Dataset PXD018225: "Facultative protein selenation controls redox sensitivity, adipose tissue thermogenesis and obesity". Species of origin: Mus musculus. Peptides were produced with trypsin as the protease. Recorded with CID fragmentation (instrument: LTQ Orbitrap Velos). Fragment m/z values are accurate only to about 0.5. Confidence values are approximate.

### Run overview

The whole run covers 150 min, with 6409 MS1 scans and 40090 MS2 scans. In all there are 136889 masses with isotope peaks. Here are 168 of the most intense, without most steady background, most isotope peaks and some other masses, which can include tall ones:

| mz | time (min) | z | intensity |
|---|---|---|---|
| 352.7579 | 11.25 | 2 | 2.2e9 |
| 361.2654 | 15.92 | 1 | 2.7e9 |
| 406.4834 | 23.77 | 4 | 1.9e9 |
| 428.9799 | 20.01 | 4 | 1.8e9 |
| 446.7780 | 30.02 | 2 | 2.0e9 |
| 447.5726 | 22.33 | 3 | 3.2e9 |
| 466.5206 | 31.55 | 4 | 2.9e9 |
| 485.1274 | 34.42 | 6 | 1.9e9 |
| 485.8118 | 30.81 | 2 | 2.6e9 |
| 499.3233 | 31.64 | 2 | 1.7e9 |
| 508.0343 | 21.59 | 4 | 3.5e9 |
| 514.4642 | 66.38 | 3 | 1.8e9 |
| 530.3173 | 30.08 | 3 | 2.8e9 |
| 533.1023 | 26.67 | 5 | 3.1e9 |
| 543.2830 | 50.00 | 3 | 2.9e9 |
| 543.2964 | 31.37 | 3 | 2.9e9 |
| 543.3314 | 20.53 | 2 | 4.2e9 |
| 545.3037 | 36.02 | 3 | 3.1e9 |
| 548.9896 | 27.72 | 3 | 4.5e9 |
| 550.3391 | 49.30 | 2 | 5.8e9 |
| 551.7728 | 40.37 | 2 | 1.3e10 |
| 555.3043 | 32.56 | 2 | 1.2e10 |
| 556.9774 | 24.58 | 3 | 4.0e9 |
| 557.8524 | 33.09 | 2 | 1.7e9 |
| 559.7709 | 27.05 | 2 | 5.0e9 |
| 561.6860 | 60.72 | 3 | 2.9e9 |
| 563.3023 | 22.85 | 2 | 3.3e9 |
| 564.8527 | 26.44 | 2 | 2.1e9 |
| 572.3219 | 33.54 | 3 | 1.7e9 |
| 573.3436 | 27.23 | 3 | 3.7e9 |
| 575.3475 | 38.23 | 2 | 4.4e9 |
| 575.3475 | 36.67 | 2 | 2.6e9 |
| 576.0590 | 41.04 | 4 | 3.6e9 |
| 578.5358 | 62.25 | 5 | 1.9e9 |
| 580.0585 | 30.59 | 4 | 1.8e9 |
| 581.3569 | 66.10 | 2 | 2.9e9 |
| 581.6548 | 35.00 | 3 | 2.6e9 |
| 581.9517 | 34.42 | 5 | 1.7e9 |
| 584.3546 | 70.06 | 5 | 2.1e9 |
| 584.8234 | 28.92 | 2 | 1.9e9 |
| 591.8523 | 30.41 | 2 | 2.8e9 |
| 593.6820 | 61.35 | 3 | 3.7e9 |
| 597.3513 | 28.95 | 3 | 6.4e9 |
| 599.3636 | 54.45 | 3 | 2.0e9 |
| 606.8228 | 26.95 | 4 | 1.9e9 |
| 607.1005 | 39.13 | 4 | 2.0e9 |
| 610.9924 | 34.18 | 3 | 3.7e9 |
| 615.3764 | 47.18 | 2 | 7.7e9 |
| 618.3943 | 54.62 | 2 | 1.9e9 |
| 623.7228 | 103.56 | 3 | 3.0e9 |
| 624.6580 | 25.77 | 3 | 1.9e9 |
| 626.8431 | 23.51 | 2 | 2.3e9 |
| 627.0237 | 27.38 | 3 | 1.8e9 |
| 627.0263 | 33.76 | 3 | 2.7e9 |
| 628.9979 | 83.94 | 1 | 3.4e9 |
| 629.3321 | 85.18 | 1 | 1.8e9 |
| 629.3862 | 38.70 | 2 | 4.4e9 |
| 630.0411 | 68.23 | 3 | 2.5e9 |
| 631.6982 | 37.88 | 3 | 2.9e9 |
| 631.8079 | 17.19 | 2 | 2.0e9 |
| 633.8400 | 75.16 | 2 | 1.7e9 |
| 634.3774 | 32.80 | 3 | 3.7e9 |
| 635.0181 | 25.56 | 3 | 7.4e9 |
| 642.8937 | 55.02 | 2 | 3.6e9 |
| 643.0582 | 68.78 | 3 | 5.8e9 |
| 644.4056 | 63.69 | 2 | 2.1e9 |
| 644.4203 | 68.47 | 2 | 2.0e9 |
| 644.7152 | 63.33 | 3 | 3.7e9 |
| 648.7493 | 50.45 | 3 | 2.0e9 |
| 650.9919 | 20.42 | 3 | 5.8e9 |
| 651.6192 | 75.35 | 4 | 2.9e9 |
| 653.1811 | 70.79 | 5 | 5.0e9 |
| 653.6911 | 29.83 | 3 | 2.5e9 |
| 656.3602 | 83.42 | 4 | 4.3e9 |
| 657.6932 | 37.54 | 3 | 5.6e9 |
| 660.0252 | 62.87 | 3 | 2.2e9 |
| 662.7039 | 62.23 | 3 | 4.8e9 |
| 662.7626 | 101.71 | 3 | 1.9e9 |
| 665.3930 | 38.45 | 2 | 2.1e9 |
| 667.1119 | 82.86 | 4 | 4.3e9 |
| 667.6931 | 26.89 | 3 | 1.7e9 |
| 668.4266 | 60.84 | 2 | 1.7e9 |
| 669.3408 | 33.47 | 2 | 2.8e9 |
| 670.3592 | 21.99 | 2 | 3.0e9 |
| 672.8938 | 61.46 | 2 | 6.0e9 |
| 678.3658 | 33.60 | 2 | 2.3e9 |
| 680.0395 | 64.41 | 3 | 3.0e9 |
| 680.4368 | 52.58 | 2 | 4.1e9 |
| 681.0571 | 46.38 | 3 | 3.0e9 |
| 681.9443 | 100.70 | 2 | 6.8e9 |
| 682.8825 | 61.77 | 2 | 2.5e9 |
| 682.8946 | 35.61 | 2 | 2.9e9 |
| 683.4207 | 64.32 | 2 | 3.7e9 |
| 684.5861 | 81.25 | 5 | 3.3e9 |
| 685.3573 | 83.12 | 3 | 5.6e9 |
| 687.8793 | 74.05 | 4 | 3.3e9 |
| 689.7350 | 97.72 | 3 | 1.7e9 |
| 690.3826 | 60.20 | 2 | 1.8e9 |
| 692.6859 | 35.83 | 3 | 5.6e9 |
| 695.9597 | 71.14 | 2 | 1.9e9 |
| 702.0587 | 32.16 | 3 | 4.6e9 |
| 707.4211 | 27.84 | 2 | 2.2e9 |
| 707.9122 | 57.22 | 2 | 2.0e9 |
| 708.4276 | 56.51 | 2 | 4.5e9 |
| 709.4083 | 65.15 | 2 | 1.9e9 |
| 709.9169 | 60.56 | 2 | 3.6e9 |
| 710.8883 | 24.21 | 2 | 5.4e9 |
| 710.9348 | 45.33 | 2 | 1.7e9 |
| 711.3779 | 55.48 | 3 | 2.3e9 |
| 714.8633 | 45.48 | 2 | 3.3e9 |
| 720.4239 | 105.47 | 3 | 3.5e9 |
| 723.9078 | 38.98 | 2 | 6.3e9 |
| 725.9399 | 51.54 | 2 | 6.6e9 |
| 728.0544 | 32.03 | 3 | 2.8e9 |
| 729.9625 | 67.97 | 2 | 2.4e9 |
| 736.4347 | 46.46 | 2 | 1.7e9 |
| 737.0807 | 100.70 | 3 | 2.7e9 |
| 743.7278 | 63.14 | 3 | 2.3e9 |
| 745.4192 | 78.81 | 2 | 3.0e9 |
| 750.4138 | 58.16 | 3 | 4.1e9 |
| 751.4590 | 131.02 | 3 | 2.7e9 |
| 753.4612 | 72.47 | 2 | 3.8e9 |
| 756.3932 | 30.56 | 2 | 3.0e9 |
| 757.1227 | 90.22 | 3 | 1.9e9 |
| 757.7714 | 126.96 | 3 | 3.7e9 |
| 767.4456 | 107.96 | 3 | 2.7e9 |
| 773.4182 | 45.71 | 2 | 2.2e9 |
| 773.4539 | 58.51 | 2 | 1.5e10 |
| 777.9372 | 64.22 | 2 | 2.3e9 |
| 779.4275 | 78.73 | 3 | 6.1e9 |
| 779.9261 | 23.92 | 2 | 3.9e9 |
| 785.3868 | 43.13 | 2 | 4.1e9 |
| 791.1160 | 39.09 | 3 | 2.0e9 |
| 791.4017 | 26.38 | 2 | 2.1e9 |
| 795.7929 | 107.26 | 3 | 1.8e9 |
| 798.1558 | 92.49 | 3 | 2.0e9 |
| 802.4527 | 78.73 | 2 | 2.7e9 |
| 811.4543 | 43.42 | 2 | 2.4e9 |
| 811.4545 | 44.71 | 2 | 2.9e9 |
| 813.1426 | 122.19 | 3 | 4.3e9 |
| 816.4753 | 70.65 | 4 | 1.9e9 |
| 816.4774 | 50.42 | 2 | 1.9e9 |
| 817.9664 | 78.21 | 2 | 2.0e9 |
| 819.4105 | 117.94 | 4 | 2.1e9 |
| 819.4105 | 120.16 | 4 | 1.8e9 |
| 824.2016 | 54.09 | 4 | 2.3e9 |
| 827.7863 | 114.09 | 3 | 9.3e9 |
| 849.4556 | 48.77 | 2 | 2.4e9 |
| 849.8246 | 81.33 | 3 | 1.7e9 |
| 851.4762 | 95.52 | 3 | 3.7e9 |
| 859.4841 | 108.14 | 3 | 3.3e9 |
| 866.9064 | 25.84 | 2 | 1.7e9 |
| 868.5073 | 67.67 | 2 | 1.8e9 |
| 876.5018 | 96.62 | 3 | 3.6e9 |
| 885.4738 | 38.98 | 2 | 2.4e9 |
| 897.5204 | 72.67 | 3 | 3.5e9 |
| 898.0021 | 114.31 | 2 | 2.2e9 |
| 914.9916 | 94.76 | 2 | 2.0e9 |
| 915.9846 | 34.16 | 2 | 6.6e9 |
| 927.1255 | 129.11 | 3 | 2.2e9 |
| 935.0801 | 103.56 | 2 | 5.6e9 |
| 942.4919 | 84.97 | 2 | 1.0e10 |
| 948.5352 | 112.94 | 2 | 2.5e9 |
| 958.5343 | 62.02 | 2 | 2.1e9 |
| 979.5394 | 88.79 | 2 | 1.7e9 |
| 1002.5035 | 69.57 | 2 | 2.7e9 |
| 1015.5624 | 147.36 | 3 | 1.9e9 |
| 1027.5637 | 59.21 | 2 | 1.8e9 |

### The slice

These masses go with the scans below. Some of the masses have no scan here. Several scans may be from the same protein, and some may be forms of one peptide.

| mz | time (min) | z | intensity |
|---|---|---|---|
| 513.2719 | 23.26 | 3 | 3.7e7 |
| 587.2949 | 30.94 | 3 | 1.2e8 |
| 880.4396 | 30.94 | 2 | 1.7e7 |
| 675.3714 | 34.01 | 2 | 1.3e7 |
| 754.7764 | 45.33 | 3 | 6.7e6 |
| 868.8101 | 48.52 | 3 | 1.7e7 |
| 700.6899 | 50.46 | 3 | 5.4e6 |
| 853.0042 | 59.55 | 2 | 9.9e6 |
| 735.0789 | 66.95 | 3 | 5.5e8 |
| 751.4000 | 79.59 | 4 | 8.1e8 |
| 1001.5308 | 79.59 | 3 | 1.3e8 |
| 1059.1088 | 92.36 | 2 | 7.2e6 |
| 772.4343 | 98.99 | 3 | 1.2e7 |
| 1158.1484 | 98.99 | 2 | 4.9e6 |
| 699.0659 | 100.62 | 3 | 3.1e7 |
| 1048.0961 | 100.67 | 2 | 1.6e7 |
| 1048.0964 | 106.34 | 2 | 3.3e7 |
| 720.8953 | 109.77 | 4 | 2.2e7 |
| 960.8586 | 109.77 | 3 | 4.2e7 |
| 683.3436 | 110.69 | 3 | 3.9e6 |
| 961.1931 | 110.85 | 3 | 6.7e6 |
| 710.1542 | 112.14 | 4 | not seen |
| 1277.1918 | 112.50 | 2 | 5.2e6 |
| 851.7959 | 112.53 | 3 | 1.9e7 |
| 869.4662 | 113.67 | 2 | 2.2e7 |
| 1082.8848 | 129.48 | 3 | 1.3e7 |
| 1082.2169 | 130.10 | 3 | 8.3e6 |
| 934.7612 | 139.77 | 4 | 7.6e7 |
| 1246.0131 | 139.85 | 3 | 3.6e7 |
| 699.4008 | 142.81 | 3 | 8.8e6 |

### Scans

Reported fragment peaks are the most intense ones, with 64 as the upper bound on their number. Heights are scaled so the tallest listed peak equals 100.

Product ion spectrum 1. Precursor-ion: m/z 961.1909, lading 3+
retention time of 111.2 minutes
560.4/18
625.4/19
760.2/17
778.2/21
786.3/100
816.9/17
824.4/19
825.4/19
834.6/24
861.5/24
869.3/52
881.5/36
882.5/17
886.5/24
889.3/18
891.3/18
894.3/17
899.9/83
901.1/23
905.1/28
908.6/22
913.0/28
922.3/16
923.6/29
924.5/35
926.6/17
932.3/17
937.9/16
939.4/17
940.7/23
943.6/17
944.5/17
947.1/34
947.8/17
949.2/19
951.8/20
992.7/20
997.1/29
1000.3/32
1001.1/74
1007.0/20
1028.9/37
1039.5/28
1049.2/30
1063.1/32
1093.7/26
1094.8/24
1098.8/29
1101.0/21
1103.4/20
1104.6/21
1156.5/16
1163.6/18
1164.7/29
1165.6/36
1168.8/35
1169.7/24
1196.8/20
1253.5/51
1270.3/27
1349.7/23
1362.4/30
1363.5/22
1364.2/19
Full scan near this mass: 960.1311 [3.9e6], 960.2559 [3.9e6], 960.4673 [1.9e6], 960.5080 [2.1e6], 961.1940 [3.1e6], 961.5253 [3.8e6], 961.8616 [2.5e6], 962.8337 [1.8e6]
Peaks accounted for: 824.4 (y5) | 834.6 (b5 or b13-H2O 2+) | 881.5 (y6) | 882.5 (y6 M+1) | 944.5 (b15 2+) | 1001.1 (b16 2+) | 1168.8 (b19 2+) | 1196.8 (y9) | 1253.5 (b21 2+) | 1270.3 (y21 2+)
Proposed peptides:
1) (tmt)-LQPHEFQGGTFTISN(deam)LGMFGIK(tmt) [outside chance, 15%]
2) (tmt)-LQPHEFQGGTFTISNLGMFGIK(tmt) isolated at M+1 [outside chance, 15%]
3) (tmt)-LQPHEFQ(deam)GGTFTISNLGMFGIK(tmt) [outside chance, 10%]

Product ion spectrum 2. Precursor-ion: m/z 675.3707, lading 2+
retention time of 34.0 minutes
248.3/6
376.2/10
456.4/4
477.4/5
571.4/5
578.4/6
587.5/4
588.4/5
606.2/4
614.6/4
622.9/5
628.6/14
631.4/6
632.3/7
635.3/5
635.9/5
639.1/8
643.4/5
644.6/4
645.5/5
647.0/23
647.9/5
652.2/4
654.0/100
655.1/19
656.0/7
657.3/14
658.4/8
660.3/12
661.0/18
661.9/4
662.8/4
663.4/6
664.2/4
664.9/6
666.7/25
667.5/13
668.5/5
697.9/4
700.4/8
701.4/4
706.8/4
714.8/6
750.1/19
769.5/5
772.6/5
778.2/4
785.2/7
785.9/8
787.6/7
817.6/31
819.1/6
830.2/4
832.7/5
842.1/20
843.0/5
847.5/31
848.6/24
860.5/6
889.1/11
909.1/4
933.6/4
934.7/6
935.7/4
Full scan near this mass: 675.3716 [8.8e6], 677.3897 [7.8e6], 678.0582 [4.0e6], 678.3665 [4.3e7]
Peaks accounted for: -
Proposed peptides: none found

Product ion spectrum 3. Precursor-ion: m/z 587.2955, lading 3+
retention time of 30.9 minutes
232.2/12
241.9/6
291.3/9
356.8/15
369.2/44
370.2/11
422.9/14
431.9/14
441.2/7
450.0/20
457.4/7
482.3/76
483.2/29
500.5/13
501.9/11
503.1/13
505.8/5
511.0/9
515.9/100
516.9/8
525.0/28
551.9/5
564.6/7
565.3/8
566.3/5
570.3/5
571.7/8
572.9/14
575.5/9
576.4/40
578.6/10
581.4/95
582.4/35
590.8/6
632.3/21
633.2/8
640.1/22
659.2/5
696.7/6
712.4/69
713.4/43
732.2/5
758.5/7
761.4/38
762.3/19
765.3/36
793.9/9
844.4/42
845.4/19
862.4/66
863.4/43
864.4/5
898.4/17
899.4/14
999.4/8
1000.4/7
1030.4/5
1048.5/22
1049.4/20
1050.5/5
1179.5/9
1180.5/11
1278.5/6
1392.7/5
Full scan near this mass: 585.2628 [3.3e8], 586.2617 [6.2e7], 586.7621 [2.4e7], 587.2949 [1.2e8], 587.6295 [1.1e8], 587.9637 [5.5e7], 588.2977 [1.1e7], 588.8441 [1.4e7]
Peaks accounted for: 232.2 (y2) | 241.9 (y4 2+) | 291.3 (y5 2+) | 356.8 (y6 2+) | 369.2 (y3) | 370.2 (y3 M+1) | 422.9 (b6-H2O 2+) | 431.9 (b6 2+) | 450.0 (y7 2+) | 482.3 (y4) | 483.2 (y4 M+1) | 500.5 (y8 2+) | 503.1 (b3) | 515.9 (b7-H2O 2+) | 525.0 (b7 2+) | 564.6 (y9 2+) | 581.4 (y5) | 582.4 (y5 M+1) | 632.3 (b4) | 633.2 (b4 M+1) | 640.1 (b9 2+) | 712.4 (y6) | 761.4 (b5) | 762.3 (b5 M+1) | 765.3 (b11 2+) | 844.4 (b6-H2O) | 845.4 (b6-H2O M+1) | 862.4 (b6) | 863.4 (b6 M+1) | 898.4 (y7) | 999.4 (y8) | 1030.4 (b7-H2O) | 1048.5 (b7) | 1179.5 (b8) | 1278.5 (b9)
Proposed peptides:
1) (tmt)-N(deam)SAEETWMVIHGR [probable, 95%]

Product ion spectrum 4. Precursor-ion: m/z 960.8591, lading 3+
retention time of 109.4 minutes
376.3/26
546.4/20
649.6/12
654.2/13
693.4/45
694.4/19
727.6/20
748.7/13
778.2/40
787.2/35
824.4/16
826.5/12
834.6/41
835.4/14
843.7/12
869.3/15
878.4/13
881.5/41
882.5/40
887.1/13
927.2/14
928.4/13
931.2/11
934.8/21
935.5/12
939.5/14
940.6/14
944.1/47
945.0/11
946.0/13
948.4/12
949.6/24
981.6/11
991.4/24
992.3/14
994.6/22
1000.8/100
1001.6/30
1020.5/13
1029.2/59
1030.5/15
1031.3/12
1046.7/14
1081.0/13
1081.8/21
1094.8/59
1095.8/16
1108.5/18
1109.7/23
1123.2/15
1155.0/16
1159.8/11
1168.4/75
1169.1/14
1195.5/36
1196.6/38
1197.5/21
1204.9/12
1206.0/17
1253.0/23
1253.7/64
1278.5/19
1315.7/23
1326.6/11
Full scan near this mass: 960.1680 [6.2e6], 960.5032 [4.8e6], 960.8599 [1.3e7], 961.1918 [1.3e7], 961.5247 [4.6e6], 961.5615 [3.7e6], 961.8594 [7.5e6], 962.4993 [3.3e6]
Peaks accounted for: 376.3 (y1) | 546.4 (y3) | 693.4 (y4) | 694.4 (y4 M+1) | 727.6 (b11-H2O 2+) | 787.2 (b12 2+) | 824.4 (y5) | 834.6 (b13-H2O 2+ or b5) | 843.7 (b13 2+) | 881.5 (y6) | 944.1 (b15 2+) | 981.6 (b6) | 994.6 (y7) | 1000.8 (b16 2+) | 1029.2 (b17 2+) | 1094.8 (b18 2+) | 1109.7 (b7) | 1168.4 (b19 2+) | 1195.5 (y9) | 1196.6 (b20 2+) | 1206.0 (y20 2+)
Proposed peptides:
1) (tmt)-LQPHEFQGGTFTISNLGMFGIK(tmt) [secure, 99%]

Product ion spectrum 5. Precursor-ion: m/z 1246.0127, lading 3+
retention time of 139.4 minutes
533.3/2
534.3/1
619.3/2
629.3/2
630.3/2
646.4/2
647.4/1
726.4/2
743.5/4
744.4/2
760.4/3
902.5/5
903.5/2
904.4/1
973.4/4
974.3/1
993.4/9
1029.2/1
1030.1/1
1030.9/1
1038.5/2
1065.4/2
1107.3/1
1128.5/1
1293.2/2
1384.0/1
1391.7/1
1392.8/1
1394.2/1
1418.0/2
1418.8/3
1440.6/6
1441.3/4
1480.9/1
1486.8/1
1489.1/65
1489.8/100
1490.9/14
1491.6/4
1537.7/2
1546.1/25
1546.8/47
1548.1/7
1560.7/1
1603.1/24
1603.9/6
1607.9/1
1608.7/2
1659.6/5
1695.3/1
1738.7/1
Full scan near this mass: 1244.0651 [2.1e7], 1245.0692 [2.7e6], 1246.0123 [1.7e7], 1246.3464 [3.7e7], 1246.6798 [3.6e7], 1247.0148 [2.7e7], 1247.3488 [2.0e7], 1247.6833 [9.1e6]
Peaks accounted for: 533.3 (b5) | 629.3 (b6-NH3) | 646.4 (b6) | 647.4 (b6 M+1) | 760.4 (b7) | 902.5 (y6) | 903.5 (y6 M+1) | 973.4 (y14 2+) | 1440.6 (y22 2+) | 1489.1 (y23 2+) | 1546.1 (y24 2+)
Proposed peptides:
1) NFSAIINPPQAC(nem)ILAIGASEDK(tmt)LIPADNEK(tmt) [probable, 90%]

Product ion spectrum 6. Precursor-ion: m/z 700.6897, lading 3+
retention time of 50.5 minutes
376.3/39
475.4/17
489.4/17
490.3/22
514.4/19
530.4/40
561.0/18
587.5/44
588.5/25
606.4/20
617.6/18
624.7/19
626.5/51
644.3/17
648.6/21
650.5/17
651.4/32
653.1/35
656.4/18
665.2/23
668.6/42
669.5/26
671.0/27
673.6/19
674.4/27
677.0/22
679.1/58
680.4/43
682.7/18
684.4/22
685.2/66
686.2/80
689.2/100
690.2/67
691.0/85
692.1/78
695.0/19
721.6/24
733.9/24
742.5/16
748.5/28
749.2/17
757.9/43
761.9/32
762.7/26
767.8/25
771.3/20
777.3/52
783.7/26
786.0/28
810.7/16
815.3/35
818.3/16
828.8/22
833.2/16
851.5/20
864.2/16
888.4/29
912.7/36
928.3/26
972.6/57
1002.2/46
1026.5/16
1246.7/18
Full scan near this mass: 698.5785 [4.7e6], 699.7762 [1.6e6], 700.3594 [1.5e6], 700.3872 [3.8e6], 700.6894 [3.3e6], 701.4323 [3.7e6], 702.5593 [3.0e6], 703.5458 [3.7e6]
Peaks accounted for: 376.3 (y1) | 530.4 (y3) | 587.5 (y4) | 617.6 (b8-H2O 2+) | 626.5 (b8 2+) | 684.4 (y5-H2O) | 695.0 (parent-H2O 3+) | 721.6 (b4) | 748.5 (b10-H2O 2+) | 786.0 (b11 2+) | 828.8 (y12 2+)
Proposed peptides:
1) (tmt)-QSLYC(nem)SNTFDGPGK(tmt) [probable, 90%]

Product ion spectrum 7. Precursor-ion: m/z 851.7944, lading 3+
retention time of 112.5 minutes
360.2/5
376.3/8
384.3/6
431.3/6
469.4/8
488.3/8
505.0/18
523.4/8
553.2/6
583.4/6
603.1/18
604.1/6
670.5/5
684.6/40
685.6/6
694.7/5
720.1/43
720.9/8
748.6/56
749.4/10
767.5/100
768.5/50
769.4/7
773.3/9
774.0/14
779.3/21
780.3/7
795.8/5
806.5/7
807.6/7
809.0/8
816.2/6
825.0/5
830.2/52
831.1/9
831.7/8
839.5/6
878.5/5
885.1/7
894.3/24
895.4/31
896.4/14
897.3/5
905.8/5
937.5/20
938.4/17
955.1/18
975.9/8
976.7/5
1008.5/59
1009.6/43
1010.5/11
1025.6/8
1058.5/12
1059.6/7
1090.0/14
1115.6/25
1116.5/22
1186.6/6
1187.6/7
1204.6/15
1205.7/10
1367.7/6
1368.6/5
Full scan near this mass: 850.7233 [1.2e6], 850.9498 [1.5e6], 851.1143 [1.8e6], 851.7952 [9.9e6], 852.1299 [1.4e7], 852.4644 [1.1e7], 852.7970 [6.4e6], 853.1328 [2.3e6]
Peaks accounted for: 376.3 (y1) | 384.3 (y4 2+) | 505.0 (b7 2+) | 523.4 (y2) | 603.1 (b9 2+) | 670.5 (y3) | 684.6 (b10 2+) | 720.1 (b11 2+) | 748.6 (b12 2+) | 767.5 (y4) | 768.5 (y4 M+1) | 773.3 (y11 2+) | 806.5 (b5) | 809.0 (y12 2+) | 830.2 (b13 2+) | 878.5 (y5-NH3) | 894.3 (b14 2+) | 895.4 (y5) | 896.4 (y5 M+1) | 937.5 (b6) | 1008.5 (b7) | 1009.6 (b7 M+1) | 1058.5 (y6) | 1059.6 (y6 M+1) | 1090.0 (b17 2+) | 1115.6 (y7) | 1116.5 (y7 M+1) | 1187.6 (b9-NH3) | 1204.6 (b9) | 1205.7 (b9 M+1) | 1367.7 (b10) | 1368.6 (b10 M+1)
Proposed peptides:
1) (tmt)-YTQALMAPVYAGYQPFFK(tmt) [secure, 99%]

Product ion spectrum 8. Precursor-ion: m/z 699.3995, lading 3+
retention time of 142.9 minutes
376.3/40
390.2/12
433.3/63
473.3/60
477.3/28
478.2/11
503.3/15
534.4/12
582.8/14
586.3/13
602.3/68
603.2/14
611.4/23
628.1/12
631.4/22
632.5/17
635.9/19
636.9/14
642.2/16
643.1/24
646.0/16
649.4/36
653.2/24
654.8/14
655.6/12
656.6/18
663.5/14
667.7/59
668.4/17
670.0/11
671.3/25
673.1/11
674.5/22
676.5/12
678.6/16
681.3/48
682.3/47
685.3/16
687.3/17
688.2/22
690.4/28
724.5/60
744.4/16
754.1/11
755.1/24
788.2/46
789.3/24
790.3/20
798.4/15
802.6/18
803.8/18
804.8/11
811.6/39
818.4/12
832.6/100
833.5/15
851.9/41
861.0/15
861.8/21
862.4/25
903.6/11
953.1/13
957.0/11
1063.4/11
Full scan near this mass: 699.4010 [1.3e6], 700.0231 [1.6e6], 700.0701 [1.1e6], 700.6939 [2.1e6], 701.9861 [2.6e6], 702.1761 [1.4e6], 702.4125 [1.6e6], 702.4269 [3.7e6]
Peaks accounted for: 376.3 (y1) | 433.3 (y2) | 503.3 (b2) | 534.4 (y3) | 582.8 (b8 2+) | 602.3 (b9-H2O 2+) | 611.4 (b9 2+) | 631.4 (y4-H2O) | 649.4 (y4) | 667.7 (b10 2+) | 744.4 (y5-H2O) | 832.6 (b13 2+) | 851.9 (b14-H2O 2+) | 861.0 (b14 2+) | 1063.4 (b7)
Proposed peptides:
1) (tmt)-WSFSQVVTGLIDTGK(tmt) [probable, 90%]

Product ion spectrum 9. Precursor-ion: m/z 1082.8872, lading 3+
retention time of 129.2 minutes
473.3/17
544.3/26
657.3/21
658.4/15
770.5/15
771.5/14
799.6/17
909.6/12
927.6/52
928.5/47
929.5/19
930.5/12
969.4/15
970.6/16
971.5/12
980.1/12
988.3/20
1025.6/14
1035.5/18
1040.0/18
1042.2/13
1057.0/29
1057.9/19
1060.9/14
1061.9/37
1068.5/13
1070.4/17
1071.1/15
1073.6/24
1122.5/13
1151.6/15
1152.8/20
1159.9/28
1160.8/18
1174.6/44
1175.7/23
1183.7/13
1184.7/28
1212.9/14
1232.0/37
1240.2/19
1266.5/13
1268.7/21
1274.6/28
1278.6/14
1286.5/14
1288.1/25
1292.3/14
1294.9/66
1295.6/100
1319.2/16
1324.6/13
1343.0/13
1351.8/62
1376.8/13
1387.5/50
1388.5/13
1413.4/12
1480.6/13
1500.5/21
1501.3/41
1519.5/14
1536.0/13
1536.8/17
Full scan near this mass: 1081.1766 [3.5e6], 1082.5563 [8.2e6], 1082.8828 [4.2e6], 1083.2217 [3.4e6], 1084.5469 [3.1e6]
Peaks accounted for: 473.3 (y4) | 544.3 (y5) | 657.3 (y6) | 770.5 (y7) | 799.6 (b5) | 909.6 (b6-H2O) | 927.6 (b6) | 969.4 (y9) | 1152.8 (b8) | 1159.9 (y20 2+) | 1288.1 (y22 2+) | 1294.9 (b20 2+) | 1324.6 (b10) | 1500.5 (b24 2+) | 1536.0 (b25 2+)
Proposed peptides:
1) (tmt)-LLTLEQPQGDSMM(ox)TC(nem)EQAQLLANLAR isolated at M+2 [uncertain, 55%]
2) (tmt)-LLTLEQPQGDSM(ox)MTC(nem)EQAQLLANLAR isolated at M+2 [outside chance, 25%]
3) (tmt)-LLTLEQPQGDSMM(ox)TC(nem)EQ(deam)AQLLANLAR isolated at M+1 [outside chance, 5%]

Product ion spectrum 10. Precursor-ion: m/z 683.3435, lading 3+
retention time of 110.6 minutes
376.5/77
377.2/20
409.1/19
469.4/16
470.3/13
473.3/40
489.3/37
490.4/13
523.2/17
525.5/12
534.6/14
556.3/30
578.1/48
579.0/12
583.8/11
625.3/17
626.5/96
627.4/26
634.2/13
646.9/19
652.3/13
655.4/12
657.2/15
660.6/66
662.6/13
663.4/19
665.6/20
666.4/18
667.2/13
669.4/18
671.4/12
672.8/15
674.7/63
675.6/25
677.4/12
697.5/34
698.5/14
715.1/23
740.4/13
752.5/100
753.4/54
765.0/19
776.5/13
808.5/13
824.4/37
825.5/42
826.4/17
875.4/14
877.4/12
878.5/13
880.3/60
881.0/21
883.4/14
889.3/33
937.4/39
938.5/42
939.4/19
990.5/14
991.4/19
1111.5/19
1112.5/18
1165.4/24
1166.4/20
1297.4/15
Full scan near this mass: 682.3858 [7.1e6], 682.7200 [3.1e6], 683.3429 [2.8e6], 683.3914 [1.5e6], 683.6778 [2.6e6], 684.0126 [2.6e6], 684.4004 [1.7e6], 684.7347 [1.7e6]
Peaks accounted for: 409.1 (y3) | 556.3 (y4 or y8 2+) | 655.4 (y5) | 697.5 (b9 2+) | 752.5 (y6) | 753.4 (y6 M+1) | 824.4 (b5) | 883.4 (y7) | 889.3 (b12 2+) | 937.4 (b6 or b13 2+) | 1111.5 (y8)
Proposed peptides:
1) (tmt)-QGFDFLC(nem)MPVFHPR [secure, 99%]

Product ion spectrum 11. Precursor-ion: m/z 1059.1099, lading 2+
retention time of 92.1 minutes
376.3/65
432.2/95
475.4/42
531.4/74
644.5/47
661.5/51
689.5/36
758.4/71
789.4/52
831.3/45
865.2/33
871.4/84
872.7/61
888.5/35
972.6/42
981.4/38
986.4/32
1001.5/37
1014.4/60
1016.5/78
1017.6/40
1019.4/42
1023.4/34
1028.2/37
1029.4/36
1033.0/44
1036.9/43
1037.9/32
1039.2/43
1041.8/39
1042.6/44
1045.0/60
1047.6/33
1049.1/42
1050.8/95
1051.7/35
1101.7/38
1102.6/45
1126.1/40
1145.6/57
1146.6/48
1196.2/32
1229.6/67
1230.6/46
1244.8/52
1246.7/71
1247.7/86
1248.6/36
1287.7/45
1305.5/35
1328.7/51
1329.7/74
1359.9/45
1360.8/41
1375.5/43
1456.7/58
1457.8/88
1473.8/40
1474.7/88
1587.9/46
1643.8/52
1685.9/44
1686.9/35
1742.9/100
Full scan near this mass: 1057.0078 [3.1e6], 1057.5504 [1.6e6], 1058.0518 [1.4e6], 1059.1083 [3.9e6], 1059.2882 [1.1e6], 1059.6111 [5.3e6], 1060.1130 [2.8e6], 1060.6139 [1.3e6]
Peaks accounted for: 376.3 (y1) | 432.2 (b2) | 475.4 (y2) | 531.4 (b3) | 644.5 (b4) | 661.5 (y3) | 758.4 (b5) | 789.4 (y4) | 871.4 (b6) | 888.5 (y5) | 972.6 (b7) | 1016.5 (y6) | 1017.6 (y6 M+1) | 1145.6 (y7) | 1146.6 (y7 M+1) | 1229.6 (b9) | 1230.6 (b9 M+1) | 1246.7 (y8) | 1328.7 (b10) | 1359.9 (y9) | 1360.8 (y9 M+1) | 1456.7 (b11) | 1473.8 (y10) | 1685.9 (y12) | 1686.9 (y12 M+1)
Proposed peptides:
1) (tmt)-SDVINLTEQVQWVK(tmt) [secure, 99%]

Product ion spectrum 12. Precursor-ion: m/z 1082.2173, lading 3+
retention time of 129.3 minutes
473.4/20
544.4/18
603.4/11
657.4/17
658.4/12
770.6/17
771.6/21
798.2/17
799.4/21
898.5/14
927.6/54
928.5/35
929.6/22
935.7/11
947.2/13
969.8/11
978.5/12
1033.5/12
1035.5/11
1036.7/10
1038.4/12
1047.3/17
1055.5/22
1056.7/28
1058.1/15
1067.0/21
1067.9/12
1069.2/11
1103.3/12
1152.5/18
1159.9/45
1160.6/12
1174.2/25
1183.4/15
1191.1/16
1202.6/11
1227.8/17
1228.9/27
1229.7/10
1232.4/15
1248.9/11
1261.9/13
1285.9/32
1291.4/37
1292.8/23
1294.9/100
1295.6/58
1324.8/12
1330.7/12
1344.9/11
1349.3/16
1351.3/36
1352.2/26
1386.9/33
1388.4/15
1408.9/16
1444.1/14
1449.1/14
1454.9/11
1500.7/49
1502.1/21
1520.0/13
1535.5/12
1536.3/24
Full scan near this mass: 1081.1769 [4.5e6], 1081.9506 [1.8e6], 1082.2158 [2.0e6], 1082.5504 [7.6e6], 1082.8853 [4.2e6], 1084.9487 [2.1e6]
Peaks accounted for: 473.4 (y4) | 544.4 (y5) | 657.4 (y6) | 770.6 (y7) | 799.4 (b5) | 898.5 (y8) | 927.6 (b6) | 928.5 (b6 M+1) | 1047.3 (y18 2+) | 1159.9 (y20 2+) | 1174.2 (b18 2+) | 1285.9 (b20-H2O 2+) | 1294.9 (b20 2+) | 1324.8 (b10) | 1344.9 (y23 2+) | 1351.3 (b21 2+) | 1386.9 (b22 2+) | 1444.1 (b23 2+) | 1454.9 (y12) | 1500.7 (b24 2+)
Proposed peptides:
1) (tmt)-LLTLEQPQGDSMM(ox)TC(nem)EQAQLLANLAR [favoured, 65%]
2) (tmt)-LLTLEQPQGDSM(ox)MTC(nem)EQAQLLANLAR [outside chance, 25%]
Localization is not certain.

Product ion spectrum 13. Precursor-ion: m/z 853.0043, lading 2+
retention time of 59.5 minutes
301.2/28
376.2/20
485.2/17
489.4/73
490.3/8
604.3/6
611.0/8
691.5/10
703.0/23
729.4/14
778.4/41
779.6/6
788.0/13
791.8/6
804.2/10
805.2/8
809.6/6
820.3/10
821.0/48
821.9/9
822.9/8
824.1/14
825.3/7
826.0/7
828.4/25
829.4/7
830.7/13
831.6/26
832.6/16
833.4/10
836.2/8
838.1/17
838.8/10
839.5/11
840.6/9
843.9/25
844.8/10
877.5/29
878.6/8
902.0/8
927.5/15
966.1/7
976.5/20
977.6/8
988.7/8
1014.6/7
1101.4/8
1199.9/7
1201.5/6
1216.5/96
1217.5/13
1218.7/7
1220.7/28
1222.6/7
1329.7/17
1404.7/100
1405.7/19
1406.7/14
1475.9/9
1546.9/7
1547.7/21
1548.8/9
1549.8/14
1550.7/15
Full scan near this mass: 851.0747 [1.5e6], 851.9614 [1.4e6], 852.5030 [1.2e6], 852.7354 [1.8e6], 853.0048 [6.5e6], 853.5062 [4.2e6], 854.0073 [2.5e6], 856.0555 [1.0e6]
Peaks accounted for: 301.2 (b1) | 376.2 (y1) | 485.2 (b3) | 489.4 (y2) | 490.3 (y2 M+1) | 604.3 (y3) | 611.0 (y9 2+) | 691.5 (y4) | 703.0 (y11 2+) | 729.4 (b5) | 778.4 (y5) | 779.6 (y5 M+1) | 828.4 (b6) | 829.4 (b6 M+1) | 843.9 (parent-H2O 2+) | 877.5 (y6) | 878.6 (y6 M+1) | 927.5 (b7) | 976.5 (y7) | 977.6 (y7 M+1) | 1014.6 (b8) | 1216.5 (b10) | 1217.5 (b10 M+1) | 1220.7 (y9) | 1329.7 (b11) | 1404.7 (y11) | 1405.7 (y11 M+1)
Proposed peptides:
1) (tmt)-APSPFVVSSDIK(tmt) [secure, 99%]

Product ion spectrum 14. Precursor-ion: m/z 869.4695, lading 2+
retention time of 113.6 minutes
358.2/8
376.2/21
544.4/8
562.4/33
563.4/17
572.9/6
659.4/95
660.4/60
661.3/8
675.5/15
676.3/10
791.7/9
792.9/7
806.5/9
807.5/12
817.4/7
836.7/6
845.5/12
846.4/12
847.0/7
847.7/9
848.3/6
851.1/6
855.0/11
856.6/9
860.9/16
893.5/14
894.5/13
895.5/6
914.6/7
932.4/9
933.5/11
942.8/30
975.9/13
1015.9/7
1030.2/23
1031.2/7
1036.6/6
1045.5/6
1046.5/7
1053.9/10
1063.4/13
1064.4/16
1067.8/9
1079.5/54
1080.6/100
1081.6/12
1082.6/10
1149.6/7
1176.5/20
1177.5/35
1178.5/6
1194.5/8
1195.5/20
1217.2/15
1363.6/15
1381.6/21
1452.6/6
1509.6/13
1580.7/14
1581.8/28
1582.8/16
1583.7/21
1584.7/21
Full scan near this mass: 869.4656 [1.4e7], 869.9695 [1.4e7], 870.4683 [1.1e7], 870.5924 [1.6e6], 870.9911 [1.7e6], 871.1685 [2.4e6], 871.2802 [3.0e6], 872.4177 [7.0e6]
Peaks accounted for: 358.2 (b2) | 376.2 (y1) | 562.4 (y2) | 659.4 (b4) | 675.5 (y3) | 806.5 (y4) | 817.4 (a5) | 845.5 (b5) | 893.5 (y5) | 914.6 (b6-H2O) | 932.4 (b6) | 1045.5 (b7-H2O) | 1046.5 (b7-NH3) | 1063.4 (b7) | 1079.5 (y6) | 1176.5 (b8) | 1177.5 (y7-NH3) | 1178.5 (y7-NH3 M+1) | 1194.5 (y7) | 1363.6 (y8-NH3)
Proposed peptides:
1) (tmt)-GAWDWSMLWK(tmt) [secure, 99%]

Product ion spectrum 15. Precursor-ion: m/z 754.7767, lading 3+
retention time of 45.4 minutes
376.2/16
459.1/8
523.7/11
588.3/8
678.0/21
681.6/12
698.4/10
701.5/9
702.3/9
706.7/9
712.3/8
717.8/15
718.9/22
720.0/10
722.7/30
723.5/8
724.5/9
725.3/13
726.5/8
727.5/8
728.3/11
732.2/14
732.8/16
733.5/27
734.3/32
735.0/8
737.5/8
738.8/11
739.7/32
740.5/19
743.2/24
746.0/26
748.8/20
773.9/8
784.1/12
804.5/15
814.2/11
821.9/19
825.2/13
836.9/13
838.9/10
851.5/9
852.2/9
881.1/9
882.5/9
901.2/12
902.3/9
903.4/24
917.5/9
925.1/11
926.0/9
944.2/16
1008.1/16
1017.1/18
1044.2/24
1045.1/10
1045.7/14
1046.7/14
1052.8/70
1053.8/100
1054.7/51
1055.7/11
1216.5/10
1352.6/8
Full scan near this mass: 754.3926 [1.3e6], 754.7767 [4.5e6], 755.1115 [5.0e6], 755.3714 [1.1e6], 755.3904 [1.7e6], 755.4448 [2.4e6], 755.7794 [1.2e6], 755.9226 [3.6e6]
Peaks accounted for: 376.2 (y1) | 459.1 (b2) | 588.3 (y6 2+) | 681.6 (y7 2+) | 701.5 (b4) | 725.3 (y8 2+) | 733.5 (y2) | 748.8 (parent-H2O 3+) | 804.5 (y3) | 838.9 (y10 2+) | 917.5 (y4) | 944.2 (b12 2+) | 1046.7 (y5) | 1216.5 (b8)
Proposed peptides:
1) (tmt)-TQQNLSWEEIAK(tmt)K(tmt) [secure, 99%]

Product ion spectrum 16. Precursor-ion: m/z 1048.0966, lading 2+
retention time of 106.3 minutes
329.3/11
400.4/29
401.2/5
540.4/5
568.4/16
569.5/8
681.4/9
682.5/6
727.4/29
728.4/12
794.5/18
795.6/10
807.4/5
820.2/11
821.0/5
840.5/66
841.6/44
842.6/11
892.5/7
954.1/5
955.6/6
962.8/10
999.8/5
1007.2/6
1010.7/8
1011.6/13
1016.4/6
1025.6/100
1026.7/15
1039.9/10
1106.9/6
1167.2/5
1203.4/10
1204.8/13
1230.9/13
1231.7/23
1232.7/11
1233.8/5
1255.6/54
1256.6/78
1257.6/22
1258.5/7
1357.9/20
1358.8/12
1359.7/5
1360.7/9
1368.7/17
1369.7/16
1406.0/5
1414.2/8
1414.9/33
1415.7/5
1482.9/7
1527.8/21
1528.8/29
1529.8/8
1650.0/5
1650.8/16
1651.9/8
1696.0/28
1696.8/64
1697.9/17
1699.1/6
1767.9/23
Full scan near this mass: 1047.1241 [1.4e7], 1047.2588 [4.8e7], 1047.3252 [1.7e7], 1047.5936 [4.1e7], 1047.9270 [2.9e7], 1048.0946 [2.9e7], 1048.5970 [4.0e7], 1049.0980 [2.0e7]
Peaks accounted for: 329.3 (b1) | 400.4 (b2) | 401.2 (b2 M+1) | 540.4 (a4) | 568.4 (b4) | 569.5 (b4 M+1) | 727.4 (y6) | 728.4 (y6 M+1) | 840.5 (y7) | 841.6 (y7 M+1) | 892.5 (b8) | 955.6 (y8) | 1011.6 (a9) | 1039.9 (parent-NH3 2+) | 1255.6 (b11) | 1368.7 (b12) | 1369.7 (b12 M+1) | 1527.8 (y14) | 1696.0 (y16)
Proposed peptides:
1) (tmt)-VAPAPAGVFTDIPIS(fo)NIR [favoured, 80%]

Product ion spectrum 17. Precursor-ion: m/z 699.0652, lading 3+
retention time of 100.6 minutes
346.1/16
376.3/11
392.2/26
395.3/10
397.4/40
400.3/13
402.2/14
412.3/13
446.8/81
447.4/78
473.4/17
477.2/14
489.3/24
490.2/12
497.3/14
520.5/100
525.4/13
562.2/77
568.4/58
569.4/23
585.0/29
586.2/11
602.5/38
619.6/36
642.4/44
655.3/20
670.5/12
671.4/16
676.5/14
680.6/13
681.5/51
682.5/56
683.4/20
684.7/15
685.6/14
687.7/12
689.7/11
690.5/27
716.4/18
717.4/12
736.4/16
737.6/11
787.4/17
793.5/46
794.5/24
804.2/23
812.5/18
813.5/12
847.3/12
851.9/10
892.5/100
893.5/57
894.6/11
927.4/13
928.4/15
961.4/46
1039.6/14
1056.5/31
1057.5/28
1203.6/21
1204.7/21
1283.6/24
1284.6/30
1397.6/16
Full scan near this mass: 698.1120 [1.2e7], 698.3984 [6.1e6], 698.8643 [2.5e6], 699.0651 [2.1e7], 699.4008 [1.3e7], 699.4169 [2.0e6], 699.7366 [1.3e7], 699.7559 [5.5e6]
Peaks accounted for: 397.4 (b7 2+) | 400.3 (b2) | 402.2 (y3) | 489.3 (y4) | 497.3 (b3) | 520.5 (b9 2+) | 568.4 (b4) | 569.4 (b4 M+1) | 585.0 (b10 2+) | 602.5 (y5 or y10 2+) | 642.4 (b11 2+) | 680.6 (y12 2+) | 736.4 (b6) | 793.5 (b7) | 794.5 (b7 M+1) | 804.2 (b14 2+) | 812.5 (y7) | 813.5 (y7 M+1) | 892.5 (b8) | 893.5 (b8 M+1) | 927.4 (y8) | 961.4 (b17 2+) | 1039.6 (b9) | 1056.5 (y9) | 1203.6 (y10) | 1283.6 (b11)
Proposed peptides:
1) (tmt)-VAPAPAGVFT(fo)DIPISNIR [probable, 90%]

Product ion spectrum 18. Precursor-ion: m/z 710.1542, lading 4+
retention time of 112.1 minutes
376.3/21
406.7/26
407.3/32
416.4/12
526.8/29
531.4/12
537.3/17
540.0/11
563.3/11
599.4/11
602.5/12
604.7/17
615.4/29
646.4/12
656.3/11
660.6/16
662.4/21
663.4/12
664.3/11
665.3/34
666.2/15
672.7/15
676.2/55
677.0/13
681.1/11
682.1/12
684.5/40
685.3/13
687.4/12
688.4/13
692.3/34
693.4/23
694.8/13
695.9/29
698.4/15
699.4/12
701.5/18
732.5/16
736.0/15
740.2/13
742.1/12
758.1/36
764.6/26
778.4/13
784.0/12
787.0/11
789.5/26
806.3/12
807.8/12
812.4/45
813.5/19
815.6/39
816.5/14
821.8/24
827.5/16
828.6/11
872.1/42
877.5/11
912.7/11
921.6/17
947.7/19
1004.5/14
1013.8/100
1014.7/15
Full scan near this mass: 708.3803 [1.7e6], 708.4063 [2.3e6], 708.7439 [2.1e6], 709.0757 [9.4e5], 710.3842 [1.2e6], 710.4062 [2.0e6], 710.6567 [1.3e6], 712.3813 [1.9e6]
Peaks accounted for: 376.3 (y1) | 537.3 (b3) | 615.4 (y4) | 662.4 (b10 2+) | 676.2 (y17 3+) | 684.5 (y11 2+ or b4) | 736.0 (b11 2+) | 758.1 (y12 2+) | 764.6 (b12 2+) | 812.4 (b5) | 813.5 (b5 M+1) | 815.6 (y13 2+) | 872.1 (y14 2+) | 921.6 (y15 2+) | 1013.8 (y17 2+)
Proposed peptides:
1) (tmt)-GLHFQPSVLDFGIQFLGHPAAK(tmt) [secure, 99%]

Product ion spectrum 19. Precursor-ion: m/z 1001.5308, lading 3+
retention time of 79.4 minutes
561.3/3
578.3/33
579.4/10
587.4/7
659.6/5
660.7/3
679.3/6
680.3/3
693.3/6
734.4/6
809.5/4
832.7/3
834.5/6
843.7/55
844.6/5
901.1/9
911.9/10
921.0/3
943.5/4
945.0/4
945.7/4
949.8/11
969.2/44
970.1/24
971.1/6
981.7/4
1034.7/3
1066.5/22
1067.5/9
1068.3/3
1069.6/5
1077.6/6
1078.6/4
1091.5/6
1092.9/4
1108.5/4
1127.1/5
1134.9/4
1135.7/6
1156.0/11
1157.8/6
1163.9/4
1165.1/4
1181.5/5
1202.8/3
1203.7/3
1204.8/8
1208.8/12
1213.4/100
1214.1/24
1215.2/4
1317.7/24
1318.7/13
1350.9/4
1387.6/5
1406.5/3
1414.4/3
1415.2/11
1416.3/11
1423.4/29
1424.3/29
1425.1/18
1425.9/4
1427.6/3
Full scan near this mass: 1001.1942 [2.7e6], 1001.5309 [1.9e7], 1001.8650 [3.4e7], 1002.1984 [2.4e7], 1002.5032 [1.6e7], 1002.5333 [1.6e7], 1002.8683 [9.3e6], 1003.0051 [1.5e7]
Peaks accounted for: 561.3 (y5-NH3) | 578.3 (y5) | 579.4 (y5 M+1) | 587.4 (b1) | 693.3 (y6) | 734.4 (b2) | 843.7 (y12 2+) | 901.1 (y13 2+) | 911.9 (b9 2+) | 969.2 (b10 2+) | 1034.7 (b11 2+) | 1066.5 (y9) | 1067.5 (y9 M+1) | 1134.9 (y17 2+) | 1156.0 (b13 2+) | 1181.5 (y10) | 1208.8 (y18 2+) | 1213.4 (b14 2+) | 1317.7 (b7) | 1318.7 (b7 M+1)
Proposed peptides:
1) (tmt)-K(tmt)FPNQEDFK(tmt)DMIEDAGFQR [secure, 99%]

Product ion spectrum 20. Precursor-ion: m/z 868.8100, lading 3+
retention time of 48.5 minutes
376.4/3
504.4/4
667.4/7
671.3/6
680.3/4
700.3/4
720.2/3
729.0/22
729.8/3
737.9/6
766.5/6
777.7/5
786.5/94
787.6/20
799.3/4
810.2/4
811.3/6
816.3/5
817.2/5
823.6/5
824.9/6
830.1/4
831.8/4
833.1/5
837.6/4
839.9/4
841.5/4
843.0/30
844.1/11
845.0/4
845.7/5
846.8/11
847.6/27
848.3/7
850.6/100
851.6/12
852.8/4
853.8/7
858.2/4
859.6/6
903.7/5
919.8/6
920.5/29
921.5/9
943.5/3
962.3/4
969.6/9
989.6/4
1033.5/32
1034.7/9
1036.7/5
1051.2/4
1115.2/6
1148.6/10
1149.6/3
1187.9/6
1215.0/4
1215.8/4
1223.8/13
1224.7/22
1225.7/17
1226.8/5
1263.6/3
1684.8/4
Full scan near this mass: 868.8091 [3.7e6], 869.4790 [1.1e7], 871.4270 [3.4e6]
Peaks accounted for: 376.4 (y1) | 504.4 (y2) | 667.4 (y3) | 671.3 (b7 2+) | 700.3 (b3) | 729.0 (b8 2+) | 766.5 (y4) | 786.5 (b9 2+) | 799.3 (b4) | 843.0 (b10 2+) | 846.8 (y11 2+) | 903.7 (y12 2+) | 920.5 (y6) | 921.5 (y6 M+1) | 969.6 (b13 2+) | 1033.5 (y7) | 1034.7 (y7 M+1) | 1051.2 (b14 2+) | 1115.2 (b15 2+) | 1148.6 (y8) | 1149.6 (y8 M+1) | 1263.6 (y9) | 1684.8 (b10)
Proposed peptides:
1) (tmt)-C(nem)NQVNAK(tmt)DDLPGVYQK(tmt) [secure, 99%]

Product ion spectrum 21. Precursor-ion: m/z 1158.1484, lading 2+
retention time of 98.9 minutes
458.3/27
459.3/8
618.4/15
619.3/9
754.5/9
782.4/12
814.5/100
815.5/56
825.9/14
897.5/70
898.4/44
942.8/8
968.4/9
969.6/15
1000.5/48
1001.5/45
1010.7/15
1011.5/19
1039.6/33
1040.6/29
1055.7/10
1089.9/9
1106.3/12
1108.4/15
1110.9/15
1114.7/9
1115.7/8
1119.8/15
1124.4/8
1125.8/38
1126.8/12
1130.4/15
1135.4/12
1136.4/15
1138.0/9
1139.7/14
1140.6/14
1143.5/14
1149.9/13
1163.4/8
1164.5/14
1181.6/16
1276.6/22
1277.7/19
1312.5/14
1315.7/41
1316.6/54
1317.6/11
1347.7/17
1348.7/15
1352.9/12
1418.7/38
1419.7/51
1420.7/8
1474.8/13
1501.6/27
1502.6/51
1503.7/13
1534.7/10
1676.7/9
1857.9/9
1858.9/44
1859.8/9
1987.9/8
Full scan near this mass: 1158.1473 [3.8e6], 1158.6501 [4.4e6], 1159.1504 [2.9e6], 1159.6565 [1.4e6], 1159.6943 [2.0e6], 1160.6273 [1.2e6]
Peaks accounted for: 458.3 (b2) | 459.3 (b2 M+1) | 618.4 (y3) | 754.5 (a5) | 782.4 (b5) | 814.5 (y5) | 815.5 (y5 M+1) | 897.5 (b6) | 898.4 (b6 M+1) | 968.4 (b7) | 1000.5 (y6) | 1011.5 (a8) | 1039.6 (b8) | 1149.9 (parent-NH3 2+) | 1163.4 (y7) | 1276.6 (y8) | 1277.7 (y8 M+1) | 1315.7 (b10) | 1347.7 (y9) | 1348.7 (y9 M+1) | 1418.7 (y10) | 1501.6 (b11) | 1857.9 (y14)
Proposed peptides:
1) (tmt)-VEPNLDAALYWPVNQK(tmt) [secure, 99%]

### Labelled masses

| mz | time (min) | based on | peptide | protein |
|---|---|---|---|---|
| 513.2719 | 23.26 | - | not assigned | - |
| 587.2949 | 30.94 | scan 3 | (tmt)-N(deam)SAEETWMVIHGR | Cyb5b |
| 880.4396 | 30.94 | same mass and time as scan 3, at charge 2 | (tmt)-N(deam)SAEETWMVIHGR | Cyb5b |
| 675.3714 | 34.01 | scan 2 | not assigned | - |
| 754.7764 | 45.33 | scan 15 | (tmt)-TQQNLSWEEIAK(tmt)K(tmt) | Coq5 |
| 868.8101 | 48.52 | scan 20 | (tmt)-C(nem)NQVNAK(tmt)DDLPGVYQK(tmt) | Skic3 |
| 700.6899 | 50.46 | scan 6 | (tmt)-QSLYC(nem)SNTFDGPGK(tmt) | Mmp19 |
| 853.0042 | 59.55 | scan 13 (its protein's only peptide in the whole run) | (tmt)-APSPFVVSSDIK(tmt) | Twnk (rests on one peptide) |
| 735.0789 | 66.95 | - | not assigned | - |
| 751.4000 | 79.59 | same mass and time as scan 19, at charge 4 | (tmt)-K(tmt)FPNQEDFK(tmt)DMIEDAGFQR | Coq5 |
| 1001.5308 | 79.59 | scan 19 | (tmt)-K(tmt)FPNQEDFK(tmt)DMIEDAGFQR | Coq5 |
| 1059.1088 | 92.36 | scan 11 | (tmt)-SDVINLTEQVQWVK(tmt) | Lnpep |
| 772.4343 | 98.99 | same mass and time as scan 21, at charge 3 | (tmt)-VEPNLDAALYWPVNQK(tmt) | Mmp19 |
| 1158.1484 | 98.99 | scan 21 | (tmt)-VEPNLDAALYWPVNQK(tmt) | Mmp19 |
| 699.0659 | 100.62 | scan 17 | (tmt)-VAPAPAGVFT(fo)DIPISNIR | Dlat |
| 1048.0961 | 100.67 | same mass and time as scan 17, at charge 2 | (tmt)-VAPAPAGVFT(fo)DIPISNIR | Dlat |
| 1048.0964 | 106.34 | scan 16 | (tmt)-VAPAPAGVFTDIPIS(fo)NIR (uncertain) | Dlat, if the peptide is right |
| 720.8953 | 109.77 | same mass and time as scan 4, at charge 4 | (tmt)-LQPHEFQGGTFTISNLGMFGIK(tmt) | Dlat |
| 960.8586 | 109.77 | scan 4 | (tmt)-LQPHEFQGGTFTISNLGMFGIK(tmt) | Dlat |
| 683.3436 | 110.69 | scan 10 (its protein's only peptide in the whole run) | (tmt)-QGFDFLC(nem)MPVFHPR | Prmt5 (rests on one peptide) |
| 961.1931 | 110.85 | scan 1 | (tmt)-LQPHEFQGGTFTISN(deam)LGMFGIK(tmt) (only a guess) | Dlat, if the peptide is right |
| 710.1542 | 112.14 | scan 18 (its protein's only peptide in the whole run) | (tmt)-GLHFQPSVLDFGIQFLGHPAAK(tmt) | Tmem131l (rests on one peptide) |
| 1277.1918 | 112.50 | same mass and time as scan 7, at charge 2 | (tmt)-YTQALMAPVYAGYQPFFK(tmt) | Mmp19 |
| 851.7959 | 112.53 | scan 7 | (tmt)-YTQALMAPVYAGYQPFFK(tmt) | Mmp19 |
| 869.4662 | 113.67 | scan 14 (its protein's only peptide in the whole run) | (tmt)-GAWDWSMLWK(tmt) | Galnt7 (rests on one peptide) |
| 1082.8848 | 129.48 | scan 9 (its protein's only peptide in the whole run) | (tmt)-LLTLEQPQGDSMM(ox)TC(nem)EQAQLLANLAR isolated at M+2 (modification uncertain) | Comtd1 (rests on one peptide) |
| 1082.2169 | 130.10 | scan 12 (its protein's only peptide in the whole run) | (tmt)-LLTLEQPQGDSMM(ox)TC(nem)EQAQLLANLAR (site uncertain) | Comtd1 (rests on one peptide) |
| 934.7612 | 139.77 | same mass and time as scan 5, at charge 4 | NFSAIINPPQAC(nem)ILAIGASEDK(tmt)LIPADNEK(tmt) | Dlat |
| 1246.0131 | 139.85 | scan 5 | NFSAIINPPQAC(nem)ILAIGASEDK(tmt)LIPADNEK(tmt) | Dlat |
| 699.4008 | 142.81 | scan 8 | (tmt)-WSFSQVVTGLIDTGK(tmt) | Skic3 |

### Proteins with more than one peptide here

- Scans 4, 5 and 17: 3 peptides of Dihydrolipoyllysine-residue acetyltransferase component of pyruvate dehydrogenase complex, mitochondrial (Dlat, Q8BMF4). These scans cover residues 407-424 and 548-599 of its 642 residues. Scans 1 and 16 may belong here too.
- Scans 6, 7 and 21: 3 peptides of Matrix metalloproteinase-19 (Mmp19, Q9JHI0). These scans cover residues 163-176, 226-243 and 376-391 of its 527 residues.
- Scans 8 and 20: 2 peptides of Superkiller complex protein 3 (Skic3, F8VPK0). These scans cover residues 87-102 and 1326-1340 of its 1563 residues.
- Scans 15 and 19: 2 peptides of 2-methoxy-6-polyprenyl-1,4-benzoquinol methylase, mitochondrial (Coq5, Q9CXI0). These scans cover residues 142-154 and 290-308 of its 327 residues.